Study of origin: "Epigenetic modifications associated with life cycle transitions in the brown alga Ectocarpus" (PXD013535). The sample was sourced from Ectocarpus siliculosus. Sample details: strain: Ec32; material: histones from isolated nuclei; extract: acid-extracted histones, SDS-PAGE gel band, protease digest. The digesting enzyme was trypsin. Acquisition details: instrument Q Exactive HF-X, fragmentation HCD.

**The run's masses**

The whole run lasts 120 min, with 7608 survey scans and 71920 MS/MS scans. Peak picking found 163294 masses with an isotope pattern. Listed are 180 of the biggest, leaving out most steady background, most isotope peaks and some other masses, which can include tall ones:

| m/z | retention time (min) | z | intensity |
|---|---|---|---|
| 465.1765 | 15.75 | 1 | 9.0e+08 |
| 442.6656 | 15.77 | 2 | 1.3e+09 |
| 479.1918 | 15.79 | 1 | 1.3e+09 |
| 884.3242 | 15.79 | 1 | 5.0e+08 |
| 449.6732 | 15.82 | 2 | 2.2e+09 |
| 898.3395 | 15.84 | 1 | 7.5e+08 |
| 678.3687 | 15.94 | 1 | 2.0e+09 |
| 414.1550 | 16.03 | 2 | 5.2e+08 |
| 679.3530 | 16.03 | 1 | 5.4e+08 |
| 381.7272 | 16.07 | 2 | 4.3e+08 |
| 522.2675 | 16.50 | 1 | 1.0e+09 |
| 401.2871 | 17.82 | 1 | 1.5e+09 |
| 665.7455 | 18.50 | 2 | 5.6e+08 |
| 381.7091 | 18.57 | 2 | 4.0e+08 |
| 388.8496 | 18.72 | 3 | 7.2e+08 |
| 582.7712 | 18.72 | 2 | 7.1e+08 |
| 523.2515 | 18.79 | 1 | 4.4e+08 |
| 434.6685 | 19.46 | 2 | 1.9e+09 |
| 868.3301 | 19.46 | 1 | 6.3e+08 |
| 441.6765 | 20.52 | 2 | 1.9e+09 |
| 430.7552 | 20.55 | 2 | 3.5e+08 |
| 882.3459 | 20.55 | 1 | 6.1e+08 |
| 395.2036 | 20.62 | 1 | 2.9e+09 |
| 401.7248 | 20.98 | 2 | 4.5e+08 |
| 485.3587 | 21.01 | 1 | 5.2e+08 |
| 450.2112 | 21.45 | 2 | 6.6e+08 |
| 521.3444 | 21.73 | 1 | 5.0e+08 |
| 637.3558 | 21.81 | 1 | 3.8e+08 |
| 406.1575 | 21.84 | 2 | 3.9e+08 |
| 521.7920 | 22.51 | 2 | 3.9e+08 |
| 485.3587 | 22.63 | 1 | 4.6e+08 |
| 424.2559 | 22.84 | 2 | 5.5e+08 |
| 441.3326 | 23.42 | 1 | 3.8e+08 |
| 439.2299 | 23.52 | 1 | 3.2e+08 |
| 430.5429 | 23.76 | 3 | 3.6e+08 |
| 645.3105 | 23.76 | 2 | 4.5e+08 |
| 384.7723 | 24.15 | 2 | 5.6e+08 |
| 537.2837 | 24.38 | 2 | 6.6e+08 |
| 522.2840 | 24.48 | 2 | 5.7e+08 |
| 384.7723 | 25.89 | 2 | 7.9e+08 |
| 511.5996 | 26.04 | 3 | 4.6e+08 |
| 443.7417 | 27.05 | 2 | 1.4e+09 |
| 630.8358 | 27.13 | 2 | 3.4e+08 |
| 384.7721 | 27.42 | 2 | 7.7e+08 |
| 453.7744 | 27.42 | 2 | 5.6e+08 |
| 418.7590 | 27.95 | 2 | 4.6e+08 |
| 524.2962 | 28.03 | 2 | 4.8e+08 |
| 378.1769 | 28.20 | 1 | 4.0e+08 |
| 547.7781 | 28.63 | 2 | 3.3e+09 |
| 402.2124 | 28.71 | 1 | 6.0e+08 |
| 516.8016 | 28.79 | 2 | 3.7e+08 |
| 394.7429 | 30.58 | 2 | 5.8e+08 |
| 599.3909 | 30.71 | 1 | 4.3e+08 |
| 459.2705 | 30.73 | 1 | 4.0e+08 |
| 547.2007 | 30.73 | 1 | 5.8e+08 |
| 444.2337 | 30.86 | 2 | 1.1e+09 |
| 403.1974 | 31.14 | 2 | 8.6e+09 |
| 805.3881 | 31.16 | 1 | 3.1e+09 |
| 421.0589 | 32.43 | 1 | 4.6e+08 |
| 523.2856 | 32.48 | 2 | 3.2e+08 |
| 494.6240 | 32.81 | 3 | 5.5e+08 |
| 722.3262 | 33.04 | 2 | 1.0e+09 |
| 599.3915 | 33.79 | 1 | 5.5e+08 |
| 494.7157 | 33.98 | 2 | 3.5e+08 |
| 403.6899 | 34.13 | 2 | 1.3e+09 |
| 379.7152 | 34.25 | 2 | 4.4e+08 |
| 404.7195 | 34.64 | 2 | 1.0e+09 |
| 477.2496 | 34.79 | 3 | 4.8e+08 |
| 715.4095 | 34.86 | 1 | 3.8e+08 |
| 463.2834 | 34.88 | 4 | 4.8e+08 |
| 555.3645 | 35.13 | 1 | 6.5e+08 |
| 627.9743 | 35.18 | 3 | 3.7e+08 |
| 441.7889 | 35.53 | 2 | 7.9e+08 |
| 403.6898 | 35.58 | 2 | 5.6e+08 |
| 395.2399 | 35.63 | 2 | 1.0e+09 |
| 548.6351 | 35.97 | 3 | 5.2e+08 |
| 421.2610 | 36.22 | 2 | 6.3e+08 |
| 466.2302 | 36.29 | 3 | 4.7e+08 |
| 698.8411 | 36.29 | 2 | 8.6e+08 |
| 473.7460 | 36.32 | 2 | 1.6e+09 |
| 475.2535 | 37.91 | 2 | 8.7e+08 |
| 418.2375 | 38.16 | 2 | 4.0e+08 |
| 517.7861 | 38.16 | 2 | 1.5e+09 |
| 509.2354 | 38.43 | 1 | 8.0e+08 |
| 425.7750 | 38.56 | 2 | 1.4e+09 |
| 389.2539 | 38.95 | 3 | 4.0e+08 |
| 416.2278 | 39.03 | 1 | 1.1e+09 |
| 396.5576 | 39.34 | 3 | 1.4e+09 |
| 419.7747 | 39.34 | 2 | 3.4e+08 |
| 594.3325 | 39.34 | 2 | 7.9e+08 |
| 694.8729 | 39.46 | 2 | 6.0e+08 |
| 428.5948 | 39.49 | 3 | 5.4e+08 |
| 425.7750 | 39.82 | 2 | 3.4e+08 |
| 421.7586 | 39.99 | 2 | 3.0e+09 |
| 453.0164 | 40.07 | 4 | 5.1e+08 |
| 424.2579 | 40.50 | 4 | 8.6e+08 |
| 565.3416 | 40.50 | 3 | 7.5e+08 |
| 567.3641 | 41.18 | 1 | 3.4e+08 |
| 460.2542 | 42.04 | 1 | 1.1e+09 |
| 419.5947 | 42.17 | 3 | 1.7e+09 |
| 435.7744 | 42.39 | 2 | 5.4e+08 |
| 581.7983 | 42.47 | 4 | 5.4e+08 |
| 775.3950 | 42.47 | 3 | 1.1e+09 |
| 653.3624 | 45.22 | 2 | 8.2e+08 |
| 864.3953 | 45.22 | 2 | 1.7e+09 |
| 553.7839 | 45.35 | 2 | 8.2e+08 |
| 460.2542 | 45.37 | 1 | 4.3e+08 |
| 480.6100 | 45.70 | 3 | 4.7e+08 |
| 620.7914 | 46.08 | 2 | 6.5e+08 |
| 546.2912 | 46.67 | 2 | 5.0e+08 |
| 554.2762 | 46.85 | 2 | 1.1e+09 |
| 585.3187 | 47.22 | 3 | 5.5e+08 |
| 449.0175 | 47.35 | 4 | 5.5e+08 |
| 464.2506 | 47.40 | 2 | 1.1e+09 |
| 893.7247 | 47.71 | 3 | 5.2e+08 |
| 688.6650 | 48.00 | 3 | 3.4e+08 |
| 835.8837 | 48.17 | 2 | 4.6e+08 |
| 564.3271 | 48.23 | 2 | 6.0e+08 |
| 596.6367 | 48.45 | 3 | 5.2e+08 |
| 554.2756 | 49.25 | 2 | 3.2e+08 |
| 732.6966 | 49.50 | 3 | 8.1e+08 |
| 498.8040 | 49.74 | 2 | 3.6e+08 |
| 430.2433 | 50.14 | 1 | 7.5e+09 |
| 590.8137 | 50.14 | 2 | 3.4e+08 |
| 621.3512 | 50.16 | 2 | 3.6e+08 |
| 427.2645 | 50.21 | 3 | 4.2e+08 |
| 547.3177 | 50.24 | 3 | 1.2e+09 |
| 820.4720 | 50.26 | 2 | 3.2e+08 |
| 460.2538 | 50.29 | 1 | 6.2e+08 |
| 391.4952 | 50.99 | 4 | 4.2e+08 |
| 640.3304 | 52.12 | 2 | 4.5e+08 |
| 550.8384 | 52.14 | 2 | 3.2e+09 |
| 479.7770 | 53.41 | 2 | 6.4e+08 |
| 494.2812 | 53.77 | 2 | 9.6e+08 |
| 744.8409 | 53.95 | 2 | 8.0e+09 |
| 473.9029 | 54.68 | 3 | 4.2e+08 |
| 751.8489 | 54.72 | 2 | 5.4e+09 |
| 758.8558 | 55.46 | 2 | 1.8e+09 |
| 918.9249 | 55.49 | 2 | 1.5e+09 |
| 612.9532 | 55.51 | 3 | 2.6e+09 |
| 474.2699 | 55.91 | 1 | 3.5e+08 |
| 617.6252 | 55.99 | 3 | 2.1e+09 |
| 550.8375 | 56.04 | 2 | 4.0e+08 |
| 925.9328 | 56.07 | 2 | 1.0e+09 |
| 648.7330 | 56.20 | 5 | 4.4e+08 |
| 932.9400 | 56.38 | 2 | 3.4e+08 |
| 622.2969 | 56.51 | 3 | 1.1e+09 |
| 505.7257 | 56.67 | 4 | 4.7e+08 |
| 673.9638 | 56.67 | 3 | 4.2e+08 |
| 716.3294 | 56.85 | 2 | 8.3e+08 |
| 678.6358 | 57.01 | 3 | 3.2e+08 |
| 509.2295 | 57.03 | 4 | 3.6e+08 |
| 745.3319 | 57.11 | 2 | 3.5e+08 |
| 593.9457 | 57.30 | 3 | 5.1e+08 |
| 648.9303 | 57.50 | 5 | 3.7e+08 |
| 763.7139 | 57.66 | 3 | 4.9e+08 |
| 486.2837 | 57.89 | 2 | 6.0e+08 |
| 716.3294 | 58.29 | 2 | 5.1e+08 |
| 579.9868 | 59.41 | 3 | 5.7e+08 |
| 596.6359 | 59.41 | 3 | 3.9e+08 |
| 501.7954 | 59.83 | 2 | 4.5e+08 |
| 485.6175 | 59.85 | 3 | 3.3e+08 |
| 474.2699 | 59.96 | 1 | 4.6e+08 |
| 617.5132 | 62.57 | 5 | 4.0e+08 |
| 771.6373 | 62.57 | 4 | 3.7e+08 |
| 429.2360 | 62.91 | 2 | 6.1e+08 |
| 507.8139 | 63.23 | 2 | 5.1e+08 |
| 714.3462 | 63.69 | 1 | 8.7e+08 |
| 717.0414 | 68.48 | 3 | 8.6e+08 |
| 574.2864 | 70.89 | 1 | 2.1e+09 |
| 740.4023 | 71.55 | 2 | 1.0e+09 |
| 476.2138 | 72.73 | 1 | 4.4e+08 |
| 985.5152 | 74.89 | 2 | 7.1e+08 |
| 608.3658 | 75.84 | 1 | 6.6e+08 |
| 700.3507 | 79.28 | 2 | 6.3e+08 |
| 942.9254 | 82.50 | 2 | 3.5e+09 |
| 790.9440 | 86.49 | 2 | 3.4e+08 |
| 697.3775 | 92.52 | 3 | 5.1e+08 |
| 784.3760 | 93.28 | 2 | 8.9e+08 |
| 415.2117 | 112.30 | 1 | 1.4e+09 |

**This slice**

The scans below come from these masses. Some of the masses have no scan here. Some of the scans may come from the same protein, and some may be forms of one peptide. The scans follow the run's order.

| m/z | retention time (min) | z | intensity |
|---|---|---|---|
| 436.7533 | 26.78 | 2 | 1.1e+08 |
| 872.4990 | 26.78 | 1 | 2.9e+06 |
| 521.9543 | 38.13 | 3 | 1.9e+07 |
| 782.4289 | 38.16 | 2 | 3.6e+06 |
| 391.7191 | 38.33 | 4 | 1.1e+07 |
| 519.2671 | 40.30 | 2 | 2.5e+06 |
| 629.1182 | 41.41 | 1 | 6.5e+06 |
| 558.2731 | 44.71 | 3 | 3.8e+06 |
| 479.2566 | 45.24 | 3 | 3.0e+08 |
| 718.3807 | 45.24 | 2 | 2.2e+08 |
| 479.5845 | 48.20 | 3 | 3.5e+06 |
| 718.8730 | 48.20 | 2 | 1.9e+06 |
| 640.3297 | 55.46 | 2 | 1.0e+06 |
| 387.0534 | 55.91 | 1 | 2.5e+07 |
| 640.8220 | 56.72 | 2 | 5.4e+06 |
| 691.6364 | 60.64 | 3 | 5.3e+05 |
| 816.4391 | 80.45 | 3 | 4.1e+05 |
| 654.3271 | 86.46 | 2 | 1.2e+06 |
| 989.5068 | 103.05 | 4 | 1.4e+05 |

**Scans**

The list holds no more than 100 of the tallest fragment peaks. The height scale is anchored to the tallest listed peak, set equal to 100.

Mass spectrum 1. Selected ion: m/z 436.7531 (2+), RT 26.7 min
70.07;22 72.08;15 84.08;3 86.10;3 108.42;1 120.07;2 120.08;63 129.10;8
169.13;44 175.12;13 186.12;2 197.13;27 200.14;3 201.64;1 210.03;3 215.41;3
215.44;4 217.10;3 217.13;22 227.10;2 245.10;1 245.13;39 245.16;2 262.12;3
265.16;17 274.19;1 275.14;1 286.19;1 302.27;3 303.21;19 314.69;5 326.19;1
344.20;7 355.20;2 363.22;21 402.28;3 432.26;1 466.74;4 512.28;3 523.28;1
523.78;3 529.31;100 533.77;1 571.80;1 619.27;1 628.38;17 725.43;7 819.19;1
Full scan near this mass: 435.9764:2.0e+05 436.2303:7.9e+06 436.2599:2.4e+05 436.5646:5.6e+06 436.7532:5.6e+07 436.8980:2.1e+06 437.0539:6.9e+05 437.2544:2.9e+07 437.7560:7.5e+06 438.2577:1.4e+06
Rank 1: FPVPEKR
P(correct): 0.99
Protein: Photosystem II 11 kDa protein (PSB, D8LJ72)
Peak identities: 70.07 = P immonium, 72.08 = V immonium, 84.08 = K-NH3 immonium, 120.08 = F immonium, 169.13 = internal-PV-CO, 175.12 = y1, 197.13 = internal-PV, 217.13 = a2, 227.10 = internal-PE, 245.13 = b2, 265.16 = y4 2+, 286.19 = y2-NH3, 303.21 = y2, 314.69 = y5 2+, 326.19 = b3-H2O, 344.20 = b3, 355.20 = internal-PEK, 363.22 = y6 2+, 432.26 = y3, 512.28 = y4-NH3, 529.31 = y4, 628.38 = y5, 725.43 = y6

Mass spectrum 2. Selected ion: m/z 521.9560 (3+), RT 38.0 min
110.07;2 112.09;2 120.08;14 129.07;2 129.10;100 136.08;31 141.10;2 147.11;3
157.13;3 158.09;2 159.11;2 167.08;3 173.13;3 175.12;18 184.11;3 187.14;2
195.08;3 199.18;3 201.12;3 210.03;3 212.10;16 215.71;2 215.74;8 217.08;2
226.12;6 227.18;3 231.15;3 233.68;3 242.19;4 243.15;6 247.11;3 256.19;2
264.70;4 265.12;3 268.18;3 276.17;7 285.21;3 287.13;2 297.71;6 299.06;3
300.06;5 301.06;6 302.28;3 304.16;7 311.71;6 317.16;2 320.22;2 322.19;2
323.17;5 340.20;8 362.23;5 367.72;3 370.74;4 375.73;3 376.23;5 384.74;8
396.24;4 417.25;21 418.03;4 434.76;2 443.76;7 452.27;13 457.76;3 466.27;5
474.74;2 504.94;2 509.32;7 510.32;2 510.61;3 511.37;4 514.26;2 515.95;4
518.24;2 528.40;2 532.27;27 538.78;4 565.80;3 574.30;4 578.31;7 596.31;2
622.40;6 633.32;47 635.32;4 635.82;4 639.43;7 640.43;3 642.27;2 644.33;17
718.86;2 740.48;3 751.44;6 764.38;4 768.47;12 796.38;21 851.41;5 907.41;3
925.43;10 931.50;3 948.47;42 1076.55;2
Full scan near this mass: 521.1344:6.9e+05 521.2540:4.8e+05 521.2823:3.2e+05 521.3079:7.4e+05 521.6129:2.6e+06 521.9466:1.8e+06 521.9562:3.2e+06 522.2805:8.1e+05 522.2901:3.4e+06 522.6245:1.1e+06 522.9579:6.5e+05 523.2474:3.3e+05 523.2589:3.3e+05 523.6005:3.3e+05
Rank 1: KRLLQEYTDIER
P(correct): 0.99
Protein: Photosystem II 11 kDa protein (PSB, D8LJ72)
Peak identities: 112.09 = R-NH3 immonium, 136.08 = Y immonium, 158.09 = y1-NH3, 175.12 = y1, 256.19 = b4 2+, 268.18 = b2-NH3, 285.21 = b2, 287.13 = y2-NH3, 304.16 = y2, 311.71 = b5-NH3 2+, 317.16 = y5 2+, 320.22 = b5 2+, 375.73 = b6-H2O 2+, 376.23 = b6-NH3 2+, 384.74 = b6 2+, 417.25 = y3, 457.76 = b7-NH3 2+, 466.27 = b7 2+, 511.37 = b4, 514.26 = y4-H2O, 515.95 = precursor-H2O 3+, 518.24 = y8-H2O 2+, 532.27 = y4, 565.80 = b9-NH3 2+, 574.30 = b9 2+, 622.40 = b5-NH3, 633.32 = y5, 639.43 = b5, 740.48 = a6, 751.44 = b6-NH3, 768.47 = b6, 796.38 = y6, 907.41 = y7-H2O, 925.43 = y7
Looks chimeric with: FKPNKPSWGQAFR (3+, m/z 521.61): 276.17 = b2, 322.19 = y2, 578.31 = y5, 764.38 = y6, 851.41 = y7, 948.47 = y8

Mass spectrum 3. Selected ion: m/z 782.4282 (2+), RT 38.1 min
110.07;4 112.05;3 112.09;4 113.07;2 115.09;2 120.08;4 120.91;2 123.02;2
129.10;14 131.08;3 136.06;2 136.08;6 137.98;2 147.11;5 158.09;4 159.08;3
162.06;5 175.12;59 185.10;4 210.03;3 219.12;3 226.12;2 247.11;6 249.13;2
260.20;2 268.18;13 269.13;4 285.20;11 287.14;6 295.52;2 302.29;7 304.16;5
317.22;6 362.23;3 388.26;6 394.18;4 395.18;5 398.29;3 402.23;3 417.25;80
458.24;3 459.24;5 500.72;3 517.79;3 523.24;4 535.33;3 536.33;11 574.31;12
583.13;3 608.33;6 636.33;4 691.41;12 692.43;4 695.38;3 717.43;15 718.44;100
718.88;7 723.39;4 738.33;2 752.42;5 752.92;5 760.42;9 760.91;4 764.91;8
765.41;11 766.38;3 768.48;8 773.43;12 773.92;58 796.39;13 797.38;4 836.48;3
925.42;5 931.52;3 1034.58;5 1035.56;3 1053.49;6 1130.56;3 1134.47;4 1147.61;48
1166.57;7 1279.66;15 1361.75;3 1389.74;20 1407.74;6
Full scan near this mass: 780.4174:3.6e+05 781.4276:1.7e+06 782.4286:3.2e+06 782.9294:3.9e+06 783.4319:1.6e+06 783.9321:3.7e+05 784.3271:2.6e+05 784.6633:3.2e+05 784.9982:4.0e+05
The same neutral mass as scan 2, at another charge and at about the same time. The peaks in common include that scan's b2, b6, b9 2+, y1, y2, y3, y6 and y7.
Rank 1: KRLLQEYTDIER
P(correct): 0.99
Protein: Photosystem II 11 kDa protein (PSB, D8LJ72)
Peak identities: 112.09 = R-NH3 immonium, 136.08 = Y immonium, 158.09 = y1-NH3, 175.12 = y1, 268.18 = b2-NH3, 285.20 = b2, 287.14 = y2-NH3, 304.16 = y2, 398.29 = b3, 417.25 = y3, 574.31 = b9 2+, 695.38 = b11 2+, 768.48 = b6, 773.43 = precursor-H2O 2+, 773.92 = precursor-NH3 2+, 796.39 = y6, 925.42 = y7, 1053.49 = y8, 1147.61 = b9, 1166.57 = y9, 1279.66 = y10, 1361.75 = a11, 1389.74 = b11

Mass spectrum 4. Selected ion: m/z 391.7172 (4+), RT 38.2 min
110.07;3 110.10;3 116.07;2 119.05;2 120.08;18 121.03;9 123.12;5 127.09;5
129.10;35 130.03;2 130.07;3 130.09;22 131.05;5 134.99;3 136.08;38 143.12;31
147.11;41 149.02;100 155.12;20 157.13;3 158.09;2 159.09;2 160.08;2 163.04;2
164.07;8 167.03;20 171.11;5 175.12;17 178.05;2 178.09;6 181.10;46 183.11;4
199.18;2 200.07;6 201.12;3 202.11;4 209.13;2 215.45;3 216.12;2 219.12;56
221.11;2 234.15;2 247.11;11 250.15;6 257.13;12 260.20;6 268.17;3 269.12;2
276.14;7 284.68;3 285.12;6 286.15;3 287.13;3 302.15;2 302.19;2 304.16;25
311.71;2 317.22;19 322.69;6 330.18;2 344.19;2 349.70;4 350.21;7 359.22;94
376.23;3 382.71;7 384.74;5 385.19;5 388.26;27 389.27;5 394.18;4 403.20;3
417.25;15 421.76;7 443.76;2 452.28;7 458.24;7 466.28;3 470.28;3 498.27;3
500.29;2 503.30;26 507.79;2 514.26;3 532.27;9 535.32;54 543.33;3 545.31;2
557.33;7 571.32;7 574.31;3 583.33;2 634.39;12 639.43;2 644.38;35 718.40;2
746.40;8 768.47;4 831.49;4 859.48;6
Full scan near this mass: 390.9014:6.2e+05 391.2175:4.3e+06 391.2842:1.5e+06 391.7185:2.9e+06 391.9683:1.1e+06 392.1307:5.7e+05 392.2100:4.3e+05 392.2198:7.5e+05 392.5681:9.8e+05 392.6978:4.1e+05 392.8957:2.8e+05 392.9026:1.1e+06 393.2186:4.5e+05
The same neutral mass as scan 3, at another charge and at about the same time. Shared peaks include scan 3's b6, b9 2+, y1, y2 and y3.
Rank 1: KRLLQEYTDIER
P(correct): 0.90
Protein: Photosystem II 11 kDa protein (PSB, D8LJ72)
Peak identities: 136.08 = Y immonium, 158.09 = y1-NH3, 175.12 = y1, 209.13 = y3 2+, 286.15 = y2-H2O, 287.13 = y2-NH3, 304.16 = y2, 311.71 = b5-NH3 2+, 376.23 = b6-NH3 2+, 384.74 = b6 2+, 417.25 = y3, 466.28 = b7 2+, 507.79 = b8-H2O 2+, 514.26 = y4-H2O, 532.27 = y4, 574.31 = b9 2+, 639.43 = b5, 768.47 = b6
Looks chimeric with: M[+15.9949]VFAGIK (2+, m/z 391.22): 147.11 = y1, 247.11 = b2, 260.20 = y2, 317.22 = y3, 388.26 = y4, 394.18 = b3, 535.32 = y5, 634.39 = y6

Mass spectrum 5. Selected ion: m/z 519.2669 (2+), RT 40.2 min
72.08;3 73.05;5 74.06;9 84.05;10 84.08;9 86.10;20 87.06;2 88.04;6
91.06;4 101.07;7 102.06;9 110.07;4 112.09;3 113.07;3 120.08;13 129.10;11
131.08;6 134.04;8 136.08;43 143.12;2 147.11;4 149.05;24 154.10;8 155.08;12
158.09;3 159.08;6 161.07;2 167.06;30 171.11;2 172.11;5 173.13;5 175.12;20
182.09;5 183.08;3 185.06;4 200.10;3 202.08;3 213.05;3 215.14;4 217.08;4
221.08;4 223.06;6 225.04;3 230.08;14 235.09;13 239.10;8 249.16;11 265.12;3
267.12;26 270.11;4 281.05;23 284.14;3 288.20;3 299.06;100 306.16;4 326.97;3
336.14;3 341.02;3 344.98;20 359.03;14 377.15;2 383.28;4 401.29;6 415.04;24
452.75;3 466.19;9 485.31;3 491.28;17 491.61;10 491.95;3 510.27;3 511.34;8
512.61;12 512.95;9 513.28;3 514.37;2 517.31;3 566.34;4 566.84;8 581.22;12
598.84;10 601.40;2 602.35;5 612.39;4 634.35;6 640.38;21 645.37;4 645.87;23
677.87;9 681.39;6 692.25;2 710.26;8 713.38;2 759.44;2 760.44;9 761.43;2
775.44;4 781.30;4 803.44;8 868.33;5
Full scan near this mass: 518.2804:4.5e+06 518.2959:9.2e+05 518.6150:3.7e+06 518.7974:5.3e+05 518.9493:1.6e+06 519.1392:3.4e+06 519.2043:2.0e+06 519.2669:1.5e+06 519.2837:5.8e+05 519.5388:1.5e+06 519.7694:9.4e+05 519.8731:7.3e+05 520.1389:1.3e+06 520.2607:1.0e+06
Rank 1: RLLQEYTD
P(correct): 0.45
Could also be: something else (0.55)
Protein: Photosystem II 11 kDa protein (PSB, D8LJ72), if the peptide is right
Peak identities: 74.06 = T immonium, 84.05 = E-H2O immonium, 86.10 = L/I immonium, 88.04 = D immonium, 101.07 = Q immonium, 102.06 = E immonium, 112.09 = R-NH3 immonium, 134.04 = y1, 136.08 = Y immonium, 217.08 = y2-H2O, 235.09 = y2, 383.28 = b3, 452.75 = b7 2+, 511.34 = b4, 612.39 = a5, 640.38 = b5, 775.44 = a6, 803.44 = b6

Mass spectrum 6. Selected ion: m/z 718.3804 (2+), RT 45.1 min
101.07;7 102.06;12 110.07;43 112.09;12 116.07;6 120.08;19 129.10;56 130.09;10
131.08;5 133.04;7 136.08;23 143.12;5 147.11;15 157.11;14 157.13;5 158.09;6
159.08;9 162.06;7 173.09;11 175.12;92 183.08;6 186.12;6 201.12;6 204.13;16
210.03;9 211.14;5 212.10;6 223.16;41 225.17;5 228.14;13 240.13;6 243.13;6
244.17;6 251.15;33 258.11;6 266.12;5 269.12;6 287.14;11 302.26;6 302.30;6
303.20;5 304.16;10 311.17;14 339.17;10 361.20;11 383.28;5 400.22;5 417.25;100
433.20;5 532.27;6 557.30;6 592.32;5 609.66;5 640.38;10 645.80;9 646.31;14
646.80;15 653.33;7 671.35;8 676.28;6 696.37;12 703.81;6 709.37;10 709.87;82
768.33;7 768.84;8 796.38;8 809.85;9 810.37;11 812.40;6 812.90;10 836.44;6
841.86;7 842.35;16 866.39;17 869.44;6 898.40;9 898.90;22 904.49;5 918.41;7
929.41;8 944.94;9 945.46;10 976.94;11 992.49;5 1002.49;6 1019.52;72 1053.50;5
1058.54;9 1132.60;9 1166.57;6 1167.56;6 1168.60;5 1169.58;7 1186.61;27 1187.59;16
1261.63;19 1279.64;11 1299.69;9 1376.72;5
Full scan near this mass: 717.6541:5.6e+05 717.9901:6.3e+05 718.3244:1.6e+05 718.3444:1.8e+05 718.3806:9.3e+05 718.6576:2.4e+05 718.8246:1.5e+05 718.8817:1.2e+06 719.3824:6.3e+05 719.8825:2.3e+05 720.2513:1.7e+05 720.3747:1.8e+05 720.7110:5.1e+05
Relative to scan 4, the neutral mass is about 128.09 Da lighter. Shared peaks include that scan's y1, y2, y3 and y4. Moved by the same mass: that scan's b6 to 640.38 (b5 here).
Rank 1: RLLQEYTDIER
P(correct): 0.99
Protein: Photosystem II 11 kDa protein (PSB, D8LJ72)
Peak identities: 101.07 = Q immonium, 102.06 = E immonium, 112.09 = R-NH3 immonium, 136.08 = Y immonium, 157.11 = y1-H2O, 158.09 = y1-NH3, 175.12 = y1, 287.14 = y2-NH3, 304.16 = y2, 383.28 = b3, 400.22 = y3-NH3, 417.25 = y3, 532.27 = y4, 640.38 = b5, 709.37 = precursor-H2O 2+, 709.87 = precursor-NH3 2+, 796.38 = y6, 904.49 = b7, 1002.49 = b8-NH3, 1019.52 = b8, 1132.60 = b9, 1166.57 = y9, 1167.56 = y9 isotope, 1261.63 = b10

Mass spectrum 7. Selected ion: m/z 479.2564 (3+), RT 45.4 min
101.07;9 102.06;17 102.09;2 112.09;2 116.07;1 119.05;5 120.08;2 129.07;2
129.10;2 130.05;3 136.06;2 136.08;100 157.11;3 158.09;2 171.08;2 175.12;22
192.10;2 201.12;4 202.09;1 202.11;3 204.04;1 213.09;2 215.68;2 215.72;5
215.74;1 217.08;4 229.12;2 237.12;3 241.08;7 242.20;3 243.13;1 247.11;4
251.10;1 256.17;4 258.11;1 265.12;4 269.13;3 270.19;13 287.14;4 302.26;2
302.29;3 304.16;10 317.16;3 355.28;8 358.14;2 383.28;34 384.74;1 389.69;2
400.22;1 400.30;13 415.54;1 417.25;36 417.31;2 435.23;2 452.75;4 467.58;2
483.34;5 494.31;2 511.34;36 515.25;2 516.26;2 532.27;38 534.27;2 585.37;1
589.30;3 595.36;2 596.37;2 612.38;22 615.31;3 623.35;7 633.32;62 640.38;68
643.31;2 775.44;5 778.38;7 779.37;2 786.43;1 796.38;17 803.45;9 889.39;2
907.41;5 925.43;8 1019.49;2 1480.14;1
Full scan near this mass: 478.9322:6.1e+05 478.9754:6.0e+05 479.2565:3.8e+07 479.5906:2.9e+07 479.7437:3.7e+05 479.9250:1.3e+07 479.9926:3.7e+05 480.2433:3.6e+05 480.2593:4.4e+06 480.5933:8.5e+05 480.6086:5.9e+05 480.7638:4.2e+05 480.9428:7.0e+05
The same neutral mass as scan 6, in a different charge state and at about the same time. Recurring here: that scan's b3, b5, y1, y2, y3, y4 and y6.
Rank 1: RLLQEYTDIER
P(correct): 0.99
Protein: Photosystem II 11 kDa protein (PSB, D8LJ72)
Peak identities: 101.07 = Q immonium, 102.06 = E immonium, 112.09 = R-NH3 immonium, 136.08 = Y immonium, 157.11 = y1-H2O, 158.09 = y1-NH3, 175.12 = y1, 201.12 = internal-DI-CO, 217.08 = internal-TD, 229.12 = internal-DI, 237.12 = internal-YT-CO, 242.20 = a2, 243.13 = internal-IE, 247.11 = internal-YT-H2O, 256.17 = b4 2+, 258.11 = internal-QE, 265.12 = internal-YT, 270.19 = b2, 287.14 = y2-NH3, 304.16 = y2, 317.16 = y5 2+, 355.28 = a3, 383.28 = b3, 389.69 = y6-H2O 2+, 400.22 = y3-NH3, 417.25 = y3, 452.75 = b7 2+, 494.31 = b4-NH3, 511.34 = b4, 515.25 = y4-NH3, 532.27 = y4, 612.38 = a5, 615.31 = y5-H2O, 623.35 = b5-NH3, 633.32 = y5, 640.38 = b5, 775.44 = a6, 778.38 = y6-H2O, 796.38 = y6, 803.45 = b6, 907.41 = y7-H2O, 925.43 = y7

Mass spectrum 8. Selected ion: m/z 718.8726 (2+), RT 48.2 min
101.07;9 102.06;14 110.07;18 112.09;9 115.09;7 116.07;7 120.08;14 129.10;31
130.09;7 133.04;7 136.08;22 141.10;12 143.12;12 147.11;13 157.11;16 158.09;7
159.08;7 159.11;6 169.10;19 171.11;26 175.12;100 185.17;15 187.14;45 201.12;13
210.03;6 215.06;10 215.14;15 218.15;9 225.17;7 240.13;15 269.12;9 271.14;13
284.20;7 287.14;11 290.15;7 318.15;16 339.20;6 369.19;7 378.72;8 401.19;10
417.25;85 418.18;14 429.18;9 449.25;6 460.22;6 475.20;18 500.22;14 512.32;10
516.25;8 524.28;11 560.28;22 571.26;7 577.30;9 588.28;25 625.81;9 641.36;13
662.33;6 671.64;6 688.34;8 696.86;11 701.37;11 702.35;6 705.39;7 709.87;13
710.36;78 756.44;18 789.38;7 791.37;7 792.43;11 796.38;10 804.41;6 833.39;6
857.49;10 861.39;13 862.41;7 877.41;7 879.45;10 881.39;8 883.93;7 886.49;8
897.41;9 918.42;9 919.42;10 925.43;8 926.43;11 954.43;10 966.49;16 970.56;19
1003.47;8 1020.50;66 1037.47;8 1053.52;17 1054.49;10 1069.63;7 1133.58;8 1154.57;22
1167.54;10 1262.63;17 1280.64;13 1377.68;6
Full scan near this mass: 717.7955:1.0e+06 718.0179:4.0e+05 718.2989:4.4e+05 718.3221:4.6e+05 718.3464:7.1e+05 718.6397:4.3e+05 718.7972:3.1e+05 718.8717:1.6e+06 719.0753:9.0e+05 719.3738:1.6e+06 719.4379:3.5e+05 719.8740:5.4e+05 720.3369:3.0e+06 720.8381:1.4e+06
Relative to scan 7, the neutral mass is about 0.98 Da heavier. Recurring here: that scan's y1, y3, y6 and y7. Moved by the same mass: that scan's b4 to 512.32, b5 to 641.36.
Rank 1: RLLQ[+0.9840]EYTDIER
P(correct): 0.98
Protein: Photosystem II 11 kDa protein (PSB, D8LJ72)
Peak identities: 102.06 = E immonium, 112.09 = R-NH3 immonium, 136.08 = Y immonium, 157.11 = y1-H2O, 158.09 = y1-NH3, 175.12 = y1, 287.14 = y2-NH3, 417.25 = y3, 512.32 = b4, 641.36 = b5, 709.87 = precursor-H2O 2+, 710.36 = precursor-NH3 2+, 796.38 = y6, 925.43 = y7, 1003.47 = b8-NH3, 1020.50 = b8, 1133.58 = b9, 1262.63 = b10, 1280.64 = y10

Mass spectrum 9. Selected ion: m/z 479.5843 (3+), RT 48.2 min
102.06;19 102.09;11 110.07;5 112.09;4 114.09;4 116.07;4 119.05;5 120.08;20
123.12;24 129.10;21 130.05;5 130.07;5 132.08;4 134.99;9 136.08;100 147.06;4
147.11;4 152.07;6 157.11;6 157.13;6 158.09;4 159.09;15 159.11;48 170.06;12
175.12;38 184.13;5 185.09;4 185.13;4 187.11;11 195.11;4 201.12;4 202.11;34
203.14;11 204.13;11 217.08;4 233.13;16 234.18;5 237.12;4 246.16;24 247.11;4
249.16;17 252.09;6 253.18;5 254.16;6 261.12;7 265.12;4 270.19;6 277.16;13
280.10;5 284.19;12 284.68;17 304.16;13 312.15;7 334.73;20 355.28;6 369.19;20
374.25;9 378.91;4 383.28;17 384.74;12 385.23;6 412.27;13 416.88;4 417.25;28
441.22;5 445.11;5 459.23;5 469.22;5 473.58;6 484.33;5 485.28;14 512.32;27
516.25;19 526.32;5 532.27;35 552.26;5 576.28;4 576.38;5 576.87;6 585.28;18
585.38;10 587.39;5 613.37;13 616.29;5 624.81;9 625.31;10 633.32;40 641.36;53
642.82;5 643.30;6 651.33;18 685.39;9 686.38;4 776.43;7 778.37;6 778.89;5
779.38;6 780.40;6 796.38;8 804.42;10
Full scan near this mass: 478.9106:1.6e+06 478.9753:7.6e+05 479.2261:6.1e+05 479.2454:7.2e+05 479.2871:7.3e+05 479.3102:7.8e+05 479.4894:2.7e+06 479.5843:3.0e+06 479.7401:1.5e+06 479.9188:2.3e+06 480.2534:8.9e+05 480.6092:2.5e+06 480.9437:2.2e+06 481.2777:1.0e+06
Same neutral mass as scan 8, at another charge and at about the same time. The peaks in common include scan 8's b4, b5, y1, y3 and y6.
Rank 1: RLLQ[+0.9840]EYTDIER
P(correct): 0.99
Protein: Photosystem II 11 kDa protein (PSB, D8LJ72)
Peak identities: 102.06 = E immonium, 112.09 = R-NH3 immonium, 136.08 = Y immonium, 157.11 = y1-H2O, 158.09 = y1-NH3, 175.12 = y1, 270.19 = b2, 304.16 = y2, 355.28 = a3, 383.28 = b3, 417.25 = y3, 473.58 = precursor-H2O 3+, 484.33 = a4, 512.32 = b4, 532.27 = y4, 613.37 = a5, 616.29 = y5-NH3, 633.32 = y5, 641.36 = b5, 776.43 = a6, 778.37 = y6-H2O, 796.38 = y6, 804.42 = b6

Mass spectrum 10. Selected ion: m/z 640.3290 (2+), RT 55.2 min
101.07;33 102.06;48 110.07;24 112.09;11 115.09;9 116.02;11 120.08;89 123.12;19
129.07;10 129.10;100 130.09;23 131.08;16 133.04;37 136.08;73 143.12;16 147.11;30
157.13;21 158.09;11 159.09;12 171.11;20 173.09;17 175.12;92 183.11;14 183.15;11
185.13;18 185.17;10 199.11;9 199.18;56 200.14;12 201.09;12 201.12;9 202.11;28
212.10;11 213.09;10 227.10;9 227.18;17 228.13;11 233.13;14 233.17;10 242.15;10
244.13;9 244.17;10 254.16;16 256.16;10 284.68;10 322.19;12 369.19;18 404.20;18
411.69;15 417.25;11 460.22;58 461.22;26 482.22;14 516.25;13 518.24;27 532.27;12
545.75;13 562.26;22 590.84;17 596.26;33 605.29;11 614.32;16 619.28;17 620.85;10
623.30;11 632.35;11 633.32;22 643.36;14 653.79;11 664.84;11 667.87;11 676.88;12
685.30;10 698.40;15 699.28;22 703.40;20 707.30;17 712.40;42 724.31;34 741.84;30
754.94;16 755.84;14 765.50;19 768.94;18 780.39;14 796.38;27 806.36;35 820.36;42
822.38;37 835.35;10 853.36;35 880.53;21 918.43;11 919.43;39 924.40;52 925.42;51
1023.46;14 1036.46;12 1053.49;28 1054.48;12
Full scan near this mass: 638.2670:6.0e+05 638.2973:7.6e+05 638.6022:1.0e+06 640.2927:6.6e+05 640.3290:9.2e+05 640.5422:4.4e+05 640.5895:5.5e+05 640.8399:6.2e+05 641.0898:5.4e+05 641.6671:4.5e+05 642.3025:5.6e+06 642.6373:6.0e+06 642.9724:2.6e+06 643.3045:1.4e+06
Compared with scan 6, the neutral mass is about 156.10 Da lighter. Shared peaks include scan 6's y1, y3, y4 and y6. Moved by the same mass: scan 6's b3 to 227.18 (b2 here).
Rank 1: LLQEYTDIER
P(correct): 0.99
Protein: Photosystem II 11 kDa protein (PSB, D8LJ72)
Peak identities: 101.07 = Q immonium, 102.06 = E immonium, 112.09 = R-NH3 immonium, 136.08 = Y immonium, 158.09 = y1-NH3, 175.12 = y1, 199.18 = a2, 227.18 = b2, 417.25 = y3, 518.24 = y8-H2O 2+, 532.27 = y4, 633.32 = y5, 796.38 = y6, 925.42 = y7, 1036.46 = y8-NH3, 1053.49 = y8

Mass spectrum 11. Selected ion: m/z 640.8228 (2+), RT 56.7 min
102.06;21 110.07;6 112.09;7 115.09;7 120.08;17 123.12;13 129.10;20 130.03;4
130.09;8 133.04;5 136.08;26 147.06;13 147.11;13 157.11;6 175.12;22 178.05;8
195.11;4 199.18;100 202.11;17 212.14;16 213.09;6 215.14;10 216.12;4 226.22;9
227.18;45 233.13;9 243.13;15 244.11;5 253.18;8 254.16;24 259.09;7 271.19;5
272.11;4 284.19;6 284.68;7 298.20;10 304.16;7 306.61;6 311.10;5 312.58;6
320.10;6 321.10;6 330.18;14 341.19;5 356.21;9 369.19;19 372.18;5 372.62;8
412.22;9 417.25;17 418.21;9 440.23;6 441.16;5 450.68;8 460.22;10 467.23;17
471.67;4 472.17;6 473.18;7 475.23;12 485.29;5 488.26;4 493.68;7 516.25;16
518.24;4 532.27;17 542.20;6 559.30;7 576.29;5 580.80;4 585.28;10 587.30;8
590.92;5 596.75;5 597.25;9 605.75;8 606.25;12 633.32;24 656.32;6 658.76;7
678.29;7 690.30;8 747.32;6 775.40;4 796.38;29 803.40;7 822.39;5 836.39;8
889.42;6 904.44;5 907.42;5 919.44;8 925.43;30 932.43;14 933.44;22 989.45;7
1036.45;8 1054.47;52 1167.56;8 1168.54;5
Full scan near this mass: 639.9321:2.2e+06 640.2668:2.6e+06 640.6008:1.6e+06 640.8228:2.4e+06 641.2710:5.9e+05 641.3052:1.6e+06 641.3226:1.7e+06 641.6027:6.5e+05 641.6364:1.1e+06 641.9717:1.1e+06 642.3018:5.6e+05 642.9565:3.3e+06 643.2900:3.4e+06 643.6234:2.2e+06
Relative to scan 10, the neutral mass is about 0.99 Da heavier. The peaks in common include scan 10's b2, y1, y3, y4, y5, y6 and y7. Moved by the same mass: that scan's y8 to 1054.47.
Rank 1: LLQ[+0.9840]EYTDIER
P(correct): 0.99
Protein: Photosystem II 11 kDa protein (PSB, D8LJ72)
Peak identities: 102.06 = E immonium, 112.09 = R-NH3 immonium, 136.08 = Y immonium, 157.11 = y1-H2O, 175.12 = y1, 199.18 = a2, 227.18 = b2, 304.16 = y2, 356.21 = b3, 372.18 = internal-LQ[+0.9840]E, 417.25 = y3, 532.27 = y4, 633.32 = y5, 796.38 = y6, 907.42 = y7-H2O, 925.43 = y7, 1036.45 = y8-H2O, 1054.47 = y8, 1167.56 = y9

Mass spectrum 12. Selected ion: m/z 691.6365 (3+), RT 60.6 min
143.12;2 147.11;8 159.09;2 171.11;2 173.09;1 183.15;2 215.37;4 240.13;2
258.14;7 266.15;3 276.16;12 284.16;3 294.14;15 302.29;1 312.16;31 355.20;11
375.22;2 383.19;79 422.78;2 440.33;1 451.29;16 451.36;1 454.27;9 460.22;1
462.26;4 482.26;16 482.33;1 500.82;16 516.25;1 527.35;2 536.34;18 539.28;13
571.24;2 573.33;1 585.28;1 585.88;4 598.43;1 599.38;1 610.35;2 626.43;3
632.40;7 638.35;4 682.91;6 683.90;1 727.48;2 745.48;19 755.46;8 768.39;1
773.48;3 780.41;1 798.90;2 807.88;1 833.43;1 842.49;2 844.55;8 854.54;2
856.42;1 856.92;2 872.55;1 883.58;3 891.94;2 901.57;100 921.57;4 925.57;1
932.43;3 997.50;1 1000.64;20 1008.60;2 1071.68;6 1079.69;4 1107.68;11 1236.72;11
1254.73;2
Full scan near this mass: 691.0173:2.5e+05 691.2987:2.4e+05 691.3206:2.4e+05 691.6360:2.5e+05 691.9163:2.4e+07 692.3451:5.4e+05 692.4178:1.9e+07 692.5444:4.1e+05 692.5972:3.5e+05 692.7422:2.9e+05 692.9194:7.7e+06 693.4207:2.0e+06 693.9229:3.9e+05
Rank 1: unassigned

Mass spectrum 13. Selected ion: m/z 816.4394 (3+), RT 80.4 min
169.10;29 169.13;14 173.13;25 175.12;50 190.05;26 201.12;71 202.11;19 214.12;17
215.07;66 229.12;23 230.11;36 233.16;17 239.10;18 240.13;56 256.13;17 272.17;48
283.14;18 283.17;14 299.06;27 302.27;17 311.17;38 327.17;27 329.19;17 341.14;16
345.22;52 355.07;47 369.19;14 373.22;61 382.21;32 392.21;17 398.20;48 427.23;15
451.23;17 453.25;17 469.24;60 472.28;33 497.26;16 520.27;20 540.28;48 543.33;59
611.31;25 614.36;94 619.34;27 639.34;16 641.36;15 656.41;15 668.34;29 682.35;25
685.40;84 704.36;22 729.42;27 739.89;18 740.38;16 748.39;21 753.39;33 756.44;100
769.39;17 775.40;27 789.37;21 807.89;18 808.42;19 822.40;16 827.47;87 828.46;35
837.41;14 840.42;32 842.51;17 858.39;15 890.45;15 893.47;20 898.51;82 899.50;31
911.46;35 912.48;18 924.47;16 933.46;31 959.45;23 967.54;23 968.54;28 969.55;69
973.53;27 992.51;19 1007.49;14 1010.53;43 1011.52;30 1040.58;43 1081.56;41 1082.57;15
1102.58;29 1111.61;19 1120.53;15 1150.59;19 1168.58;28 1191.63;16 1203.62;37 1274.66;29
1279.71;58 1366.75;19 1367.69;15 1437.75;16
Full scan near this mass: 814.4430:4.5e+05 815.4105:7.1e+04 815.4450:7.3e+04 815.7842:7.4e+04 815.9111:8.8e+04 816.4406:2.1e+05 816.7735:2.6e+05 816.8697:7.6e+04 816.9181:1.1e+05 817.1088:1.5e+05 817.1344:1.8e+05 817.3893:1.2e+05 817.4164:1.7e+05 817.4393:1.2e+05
Rank 1: ASPAAAAGATAAVASPAAAAAAAAAAVTPR
P(correct): 0.99
Protein: Ankyrin (Esi_0526_0007, D7G3S8)
Peak identities: 169.10 = internal-PA, 173.13 = internal-VT-CO, 175.12 = y1, 201.12 = internal-VT, 214.12 = internal-AAA, 230.11 = internal-GAT, 240.13 = internal-PAA, 256.13 = b3, 272.17 = y2, 311.17 = internal-PAAA, 327.17 = b4, 373.22 = y3, 382.21 = internal-PAAAA, 398.20 = b5, 451.23 = b6-H2O, 453.25 = internal-PAAAAA, 469.24 = b6, 472.28 = y4, 540.28 = b7, 543.33 = y5, 614.36 = y6, 668.34 = b9, 685.40 = y7, 756.44 = y8, 769.39 = b10, 822.40 = b11-H2O, 827.47 = y9, 840.42 = b11, 898.51 = y10, 911.46 = b12, 969.55 = y11, 992.51 = b13-H2O, 1010.53 = b13, 1040.58 = y12, 1081.56 = b14, 1111.61 = y13, 1150.59 = b15-H2O, 1168.58 = b15, 1279.71 = y15, 1366.75 = y16

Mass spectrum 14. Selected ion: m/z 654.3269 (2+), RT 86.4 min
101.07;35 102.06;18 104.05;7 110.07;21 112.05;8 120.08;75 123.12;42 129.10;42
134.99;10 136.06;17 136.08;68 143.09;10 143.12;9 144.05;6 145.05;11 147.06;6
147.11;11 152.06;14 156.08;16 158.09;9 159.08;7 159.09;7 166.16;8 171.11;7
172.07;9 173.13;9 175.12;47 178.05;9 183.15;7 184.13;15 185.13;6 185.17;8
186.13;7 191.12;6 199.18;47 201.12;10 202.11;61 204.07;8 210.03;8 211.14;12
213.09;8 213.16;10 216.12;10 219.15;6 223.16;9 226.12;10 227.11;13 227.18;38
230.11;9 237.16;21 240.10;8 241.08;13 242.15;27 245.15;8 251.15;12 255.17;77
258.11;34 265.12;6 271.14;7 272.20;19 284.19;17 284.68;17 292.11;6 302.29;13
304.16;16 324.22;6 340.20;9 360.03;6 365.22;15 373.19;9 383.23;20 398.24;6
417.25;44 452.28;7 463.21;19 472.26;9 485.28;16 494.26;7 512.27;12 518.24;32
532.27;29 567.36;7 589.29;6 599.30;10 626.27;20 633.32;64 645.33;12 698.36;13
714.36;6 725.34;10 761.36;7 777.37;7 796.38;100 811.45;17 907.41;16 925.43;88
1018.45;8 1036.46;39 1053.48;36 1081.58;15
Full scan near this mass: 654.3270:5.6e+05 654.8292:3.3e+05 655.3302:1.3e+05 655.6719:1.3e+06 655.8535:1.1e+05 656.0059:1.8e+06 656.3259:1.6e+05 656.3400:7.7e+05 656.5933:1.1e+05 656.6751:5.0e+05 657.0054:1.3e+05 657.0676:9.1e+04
Relative to scan 10, the neutral mass is about 28.00 Da heavier. Shared peaks include that scan's y1, y3, y4, y5, y6, y7 and y8. Moved by the same mass: that scan's b2 to 255.17.
Rank 1: [+27.9949]-LLQEYTDIER
P(correct): 0.85
Could also be: something else (0.15)
Protein: Photosystem II 11 kDa protein (PSB, D8LJ72)
Peak identities: 101.07 = Q immonium, 102.06 = E immonium, 136.08 = Y immonium, 158.09 = y1-NH3, 175.12 = y1, 227.18 = a2, 230.11 = internal-QE-CO, 237.16 = b2-H2O, 240.10 = internal-QE-H2O, 242.15 = internal-LQ, 255.17 = b2, 258.11 = internal-QE, 265.12 = internal-YT, 304.16 = y2, 365.22 = b3-H2O, 383.23 = b3, 417.25 = y3, 494.26 = b4-H2O, 512.27 = b4, 518.24 = y8-H2O 2+, 532.27 = y4, 633.32 = y5, 645.33 = precursor-H2O 2+, 796.38 = y6, 907.41 = y7-H2O, 925.43 = y7, 1036.46 = y8-NH3, 1053.48 = y8

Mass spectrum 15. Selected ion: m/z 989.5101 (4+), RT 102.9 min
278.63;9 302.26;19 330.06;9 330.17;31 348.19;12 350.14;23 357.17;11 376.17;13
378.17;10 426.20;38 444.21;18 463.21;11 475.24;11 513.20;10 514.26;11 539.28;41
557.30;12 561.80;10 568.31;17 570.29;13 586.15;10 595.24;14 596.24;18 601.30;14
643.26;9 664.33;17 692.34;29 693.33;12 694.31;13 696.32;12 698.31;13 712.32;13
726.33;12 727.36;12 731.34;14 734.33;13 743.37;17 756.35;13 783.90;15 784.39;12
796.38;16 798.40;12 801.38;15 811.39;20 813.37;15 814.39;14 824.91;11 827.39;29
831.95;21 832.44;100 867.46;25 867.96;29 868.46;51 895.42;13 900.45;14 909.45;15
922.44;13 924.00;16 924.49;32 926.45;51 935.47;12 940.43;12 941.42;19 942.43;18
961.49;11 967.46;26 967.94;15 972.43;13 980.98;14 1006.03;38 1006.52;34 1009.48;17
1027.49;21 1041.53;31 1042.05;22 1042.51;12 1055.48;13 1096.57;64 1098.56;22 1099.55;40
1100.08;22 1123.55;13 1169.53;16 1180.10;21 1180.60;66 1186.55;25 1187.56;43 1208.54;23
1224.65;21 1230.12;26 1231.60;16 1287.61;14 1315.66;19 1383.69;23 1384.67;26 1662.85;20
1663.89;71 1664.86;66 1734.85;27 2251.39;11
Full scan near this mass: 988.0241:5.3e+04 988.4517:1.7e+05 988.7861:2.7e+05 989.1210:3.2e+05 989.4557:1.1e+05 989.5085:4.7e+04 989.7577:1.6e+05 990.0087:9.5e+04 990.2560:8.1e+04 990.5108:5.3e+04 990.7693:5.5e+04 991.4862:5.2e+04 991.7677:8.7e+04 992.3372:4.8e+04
Rank 1: unknown

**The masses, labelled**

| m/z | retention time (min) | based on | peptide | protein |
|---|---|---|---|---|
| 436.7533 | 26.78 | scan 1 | FPVPEKR | PSB |
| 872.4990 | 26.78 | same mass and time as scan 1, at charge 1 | FPVPEKR | PSB |
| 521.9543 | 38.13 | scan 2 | KRLLQEYTDIER | PSB |
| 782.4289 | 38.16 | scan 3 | KRLLQEYTDIER | PSB |
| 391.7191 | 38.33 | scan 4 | KRLLQEYTDIER | PSB |
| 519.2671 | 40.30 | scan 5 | RLLQEYTD (only a guess) | PSB, if the peptide is right |
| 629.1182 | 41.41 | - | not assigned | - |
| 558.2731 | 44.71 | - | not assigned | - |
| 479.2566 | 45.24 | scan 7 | RLLQEYTDIER | PSB |
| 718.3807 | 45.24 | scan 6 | RLLQEYTDIER | PSB |
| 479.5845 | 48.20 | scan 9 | RLLQ[+0.9840]EYTDIER | PSB |
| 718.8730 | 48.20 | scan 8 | RLLQ[+0.9840]EYTDIER | PSB |
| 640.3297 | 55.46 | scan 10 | LLQEYTDIER | PSB |
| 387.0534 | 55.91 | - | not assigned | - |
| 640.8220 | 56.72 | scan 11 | LLQ[+0.9840]EYTDIER | PSB |
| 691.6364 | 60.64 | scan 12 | not assigned | - |
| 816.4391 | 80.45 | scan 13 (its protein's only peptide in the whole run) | ASPAAAAGATAAVASPAAAAAAAAAAVTPR | Ankyrin (D7G3S8) (rests on one peptide) |
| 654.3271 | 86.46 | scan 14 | [+27.9949]-LLQEYTDIER | PSB |
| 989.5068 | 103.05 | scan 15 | not assigned | - |

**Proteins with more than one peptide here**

- Scans 1, 2, 3, 4, 6, 7, 8, 9, 10, 11 and 14: 4 peptides of Photosystem II 11 kDa protein (PSB, D8LJ72). These scans cover residues 181-187 and 189-200 of its 206 residues. Scan 5 may belong here too.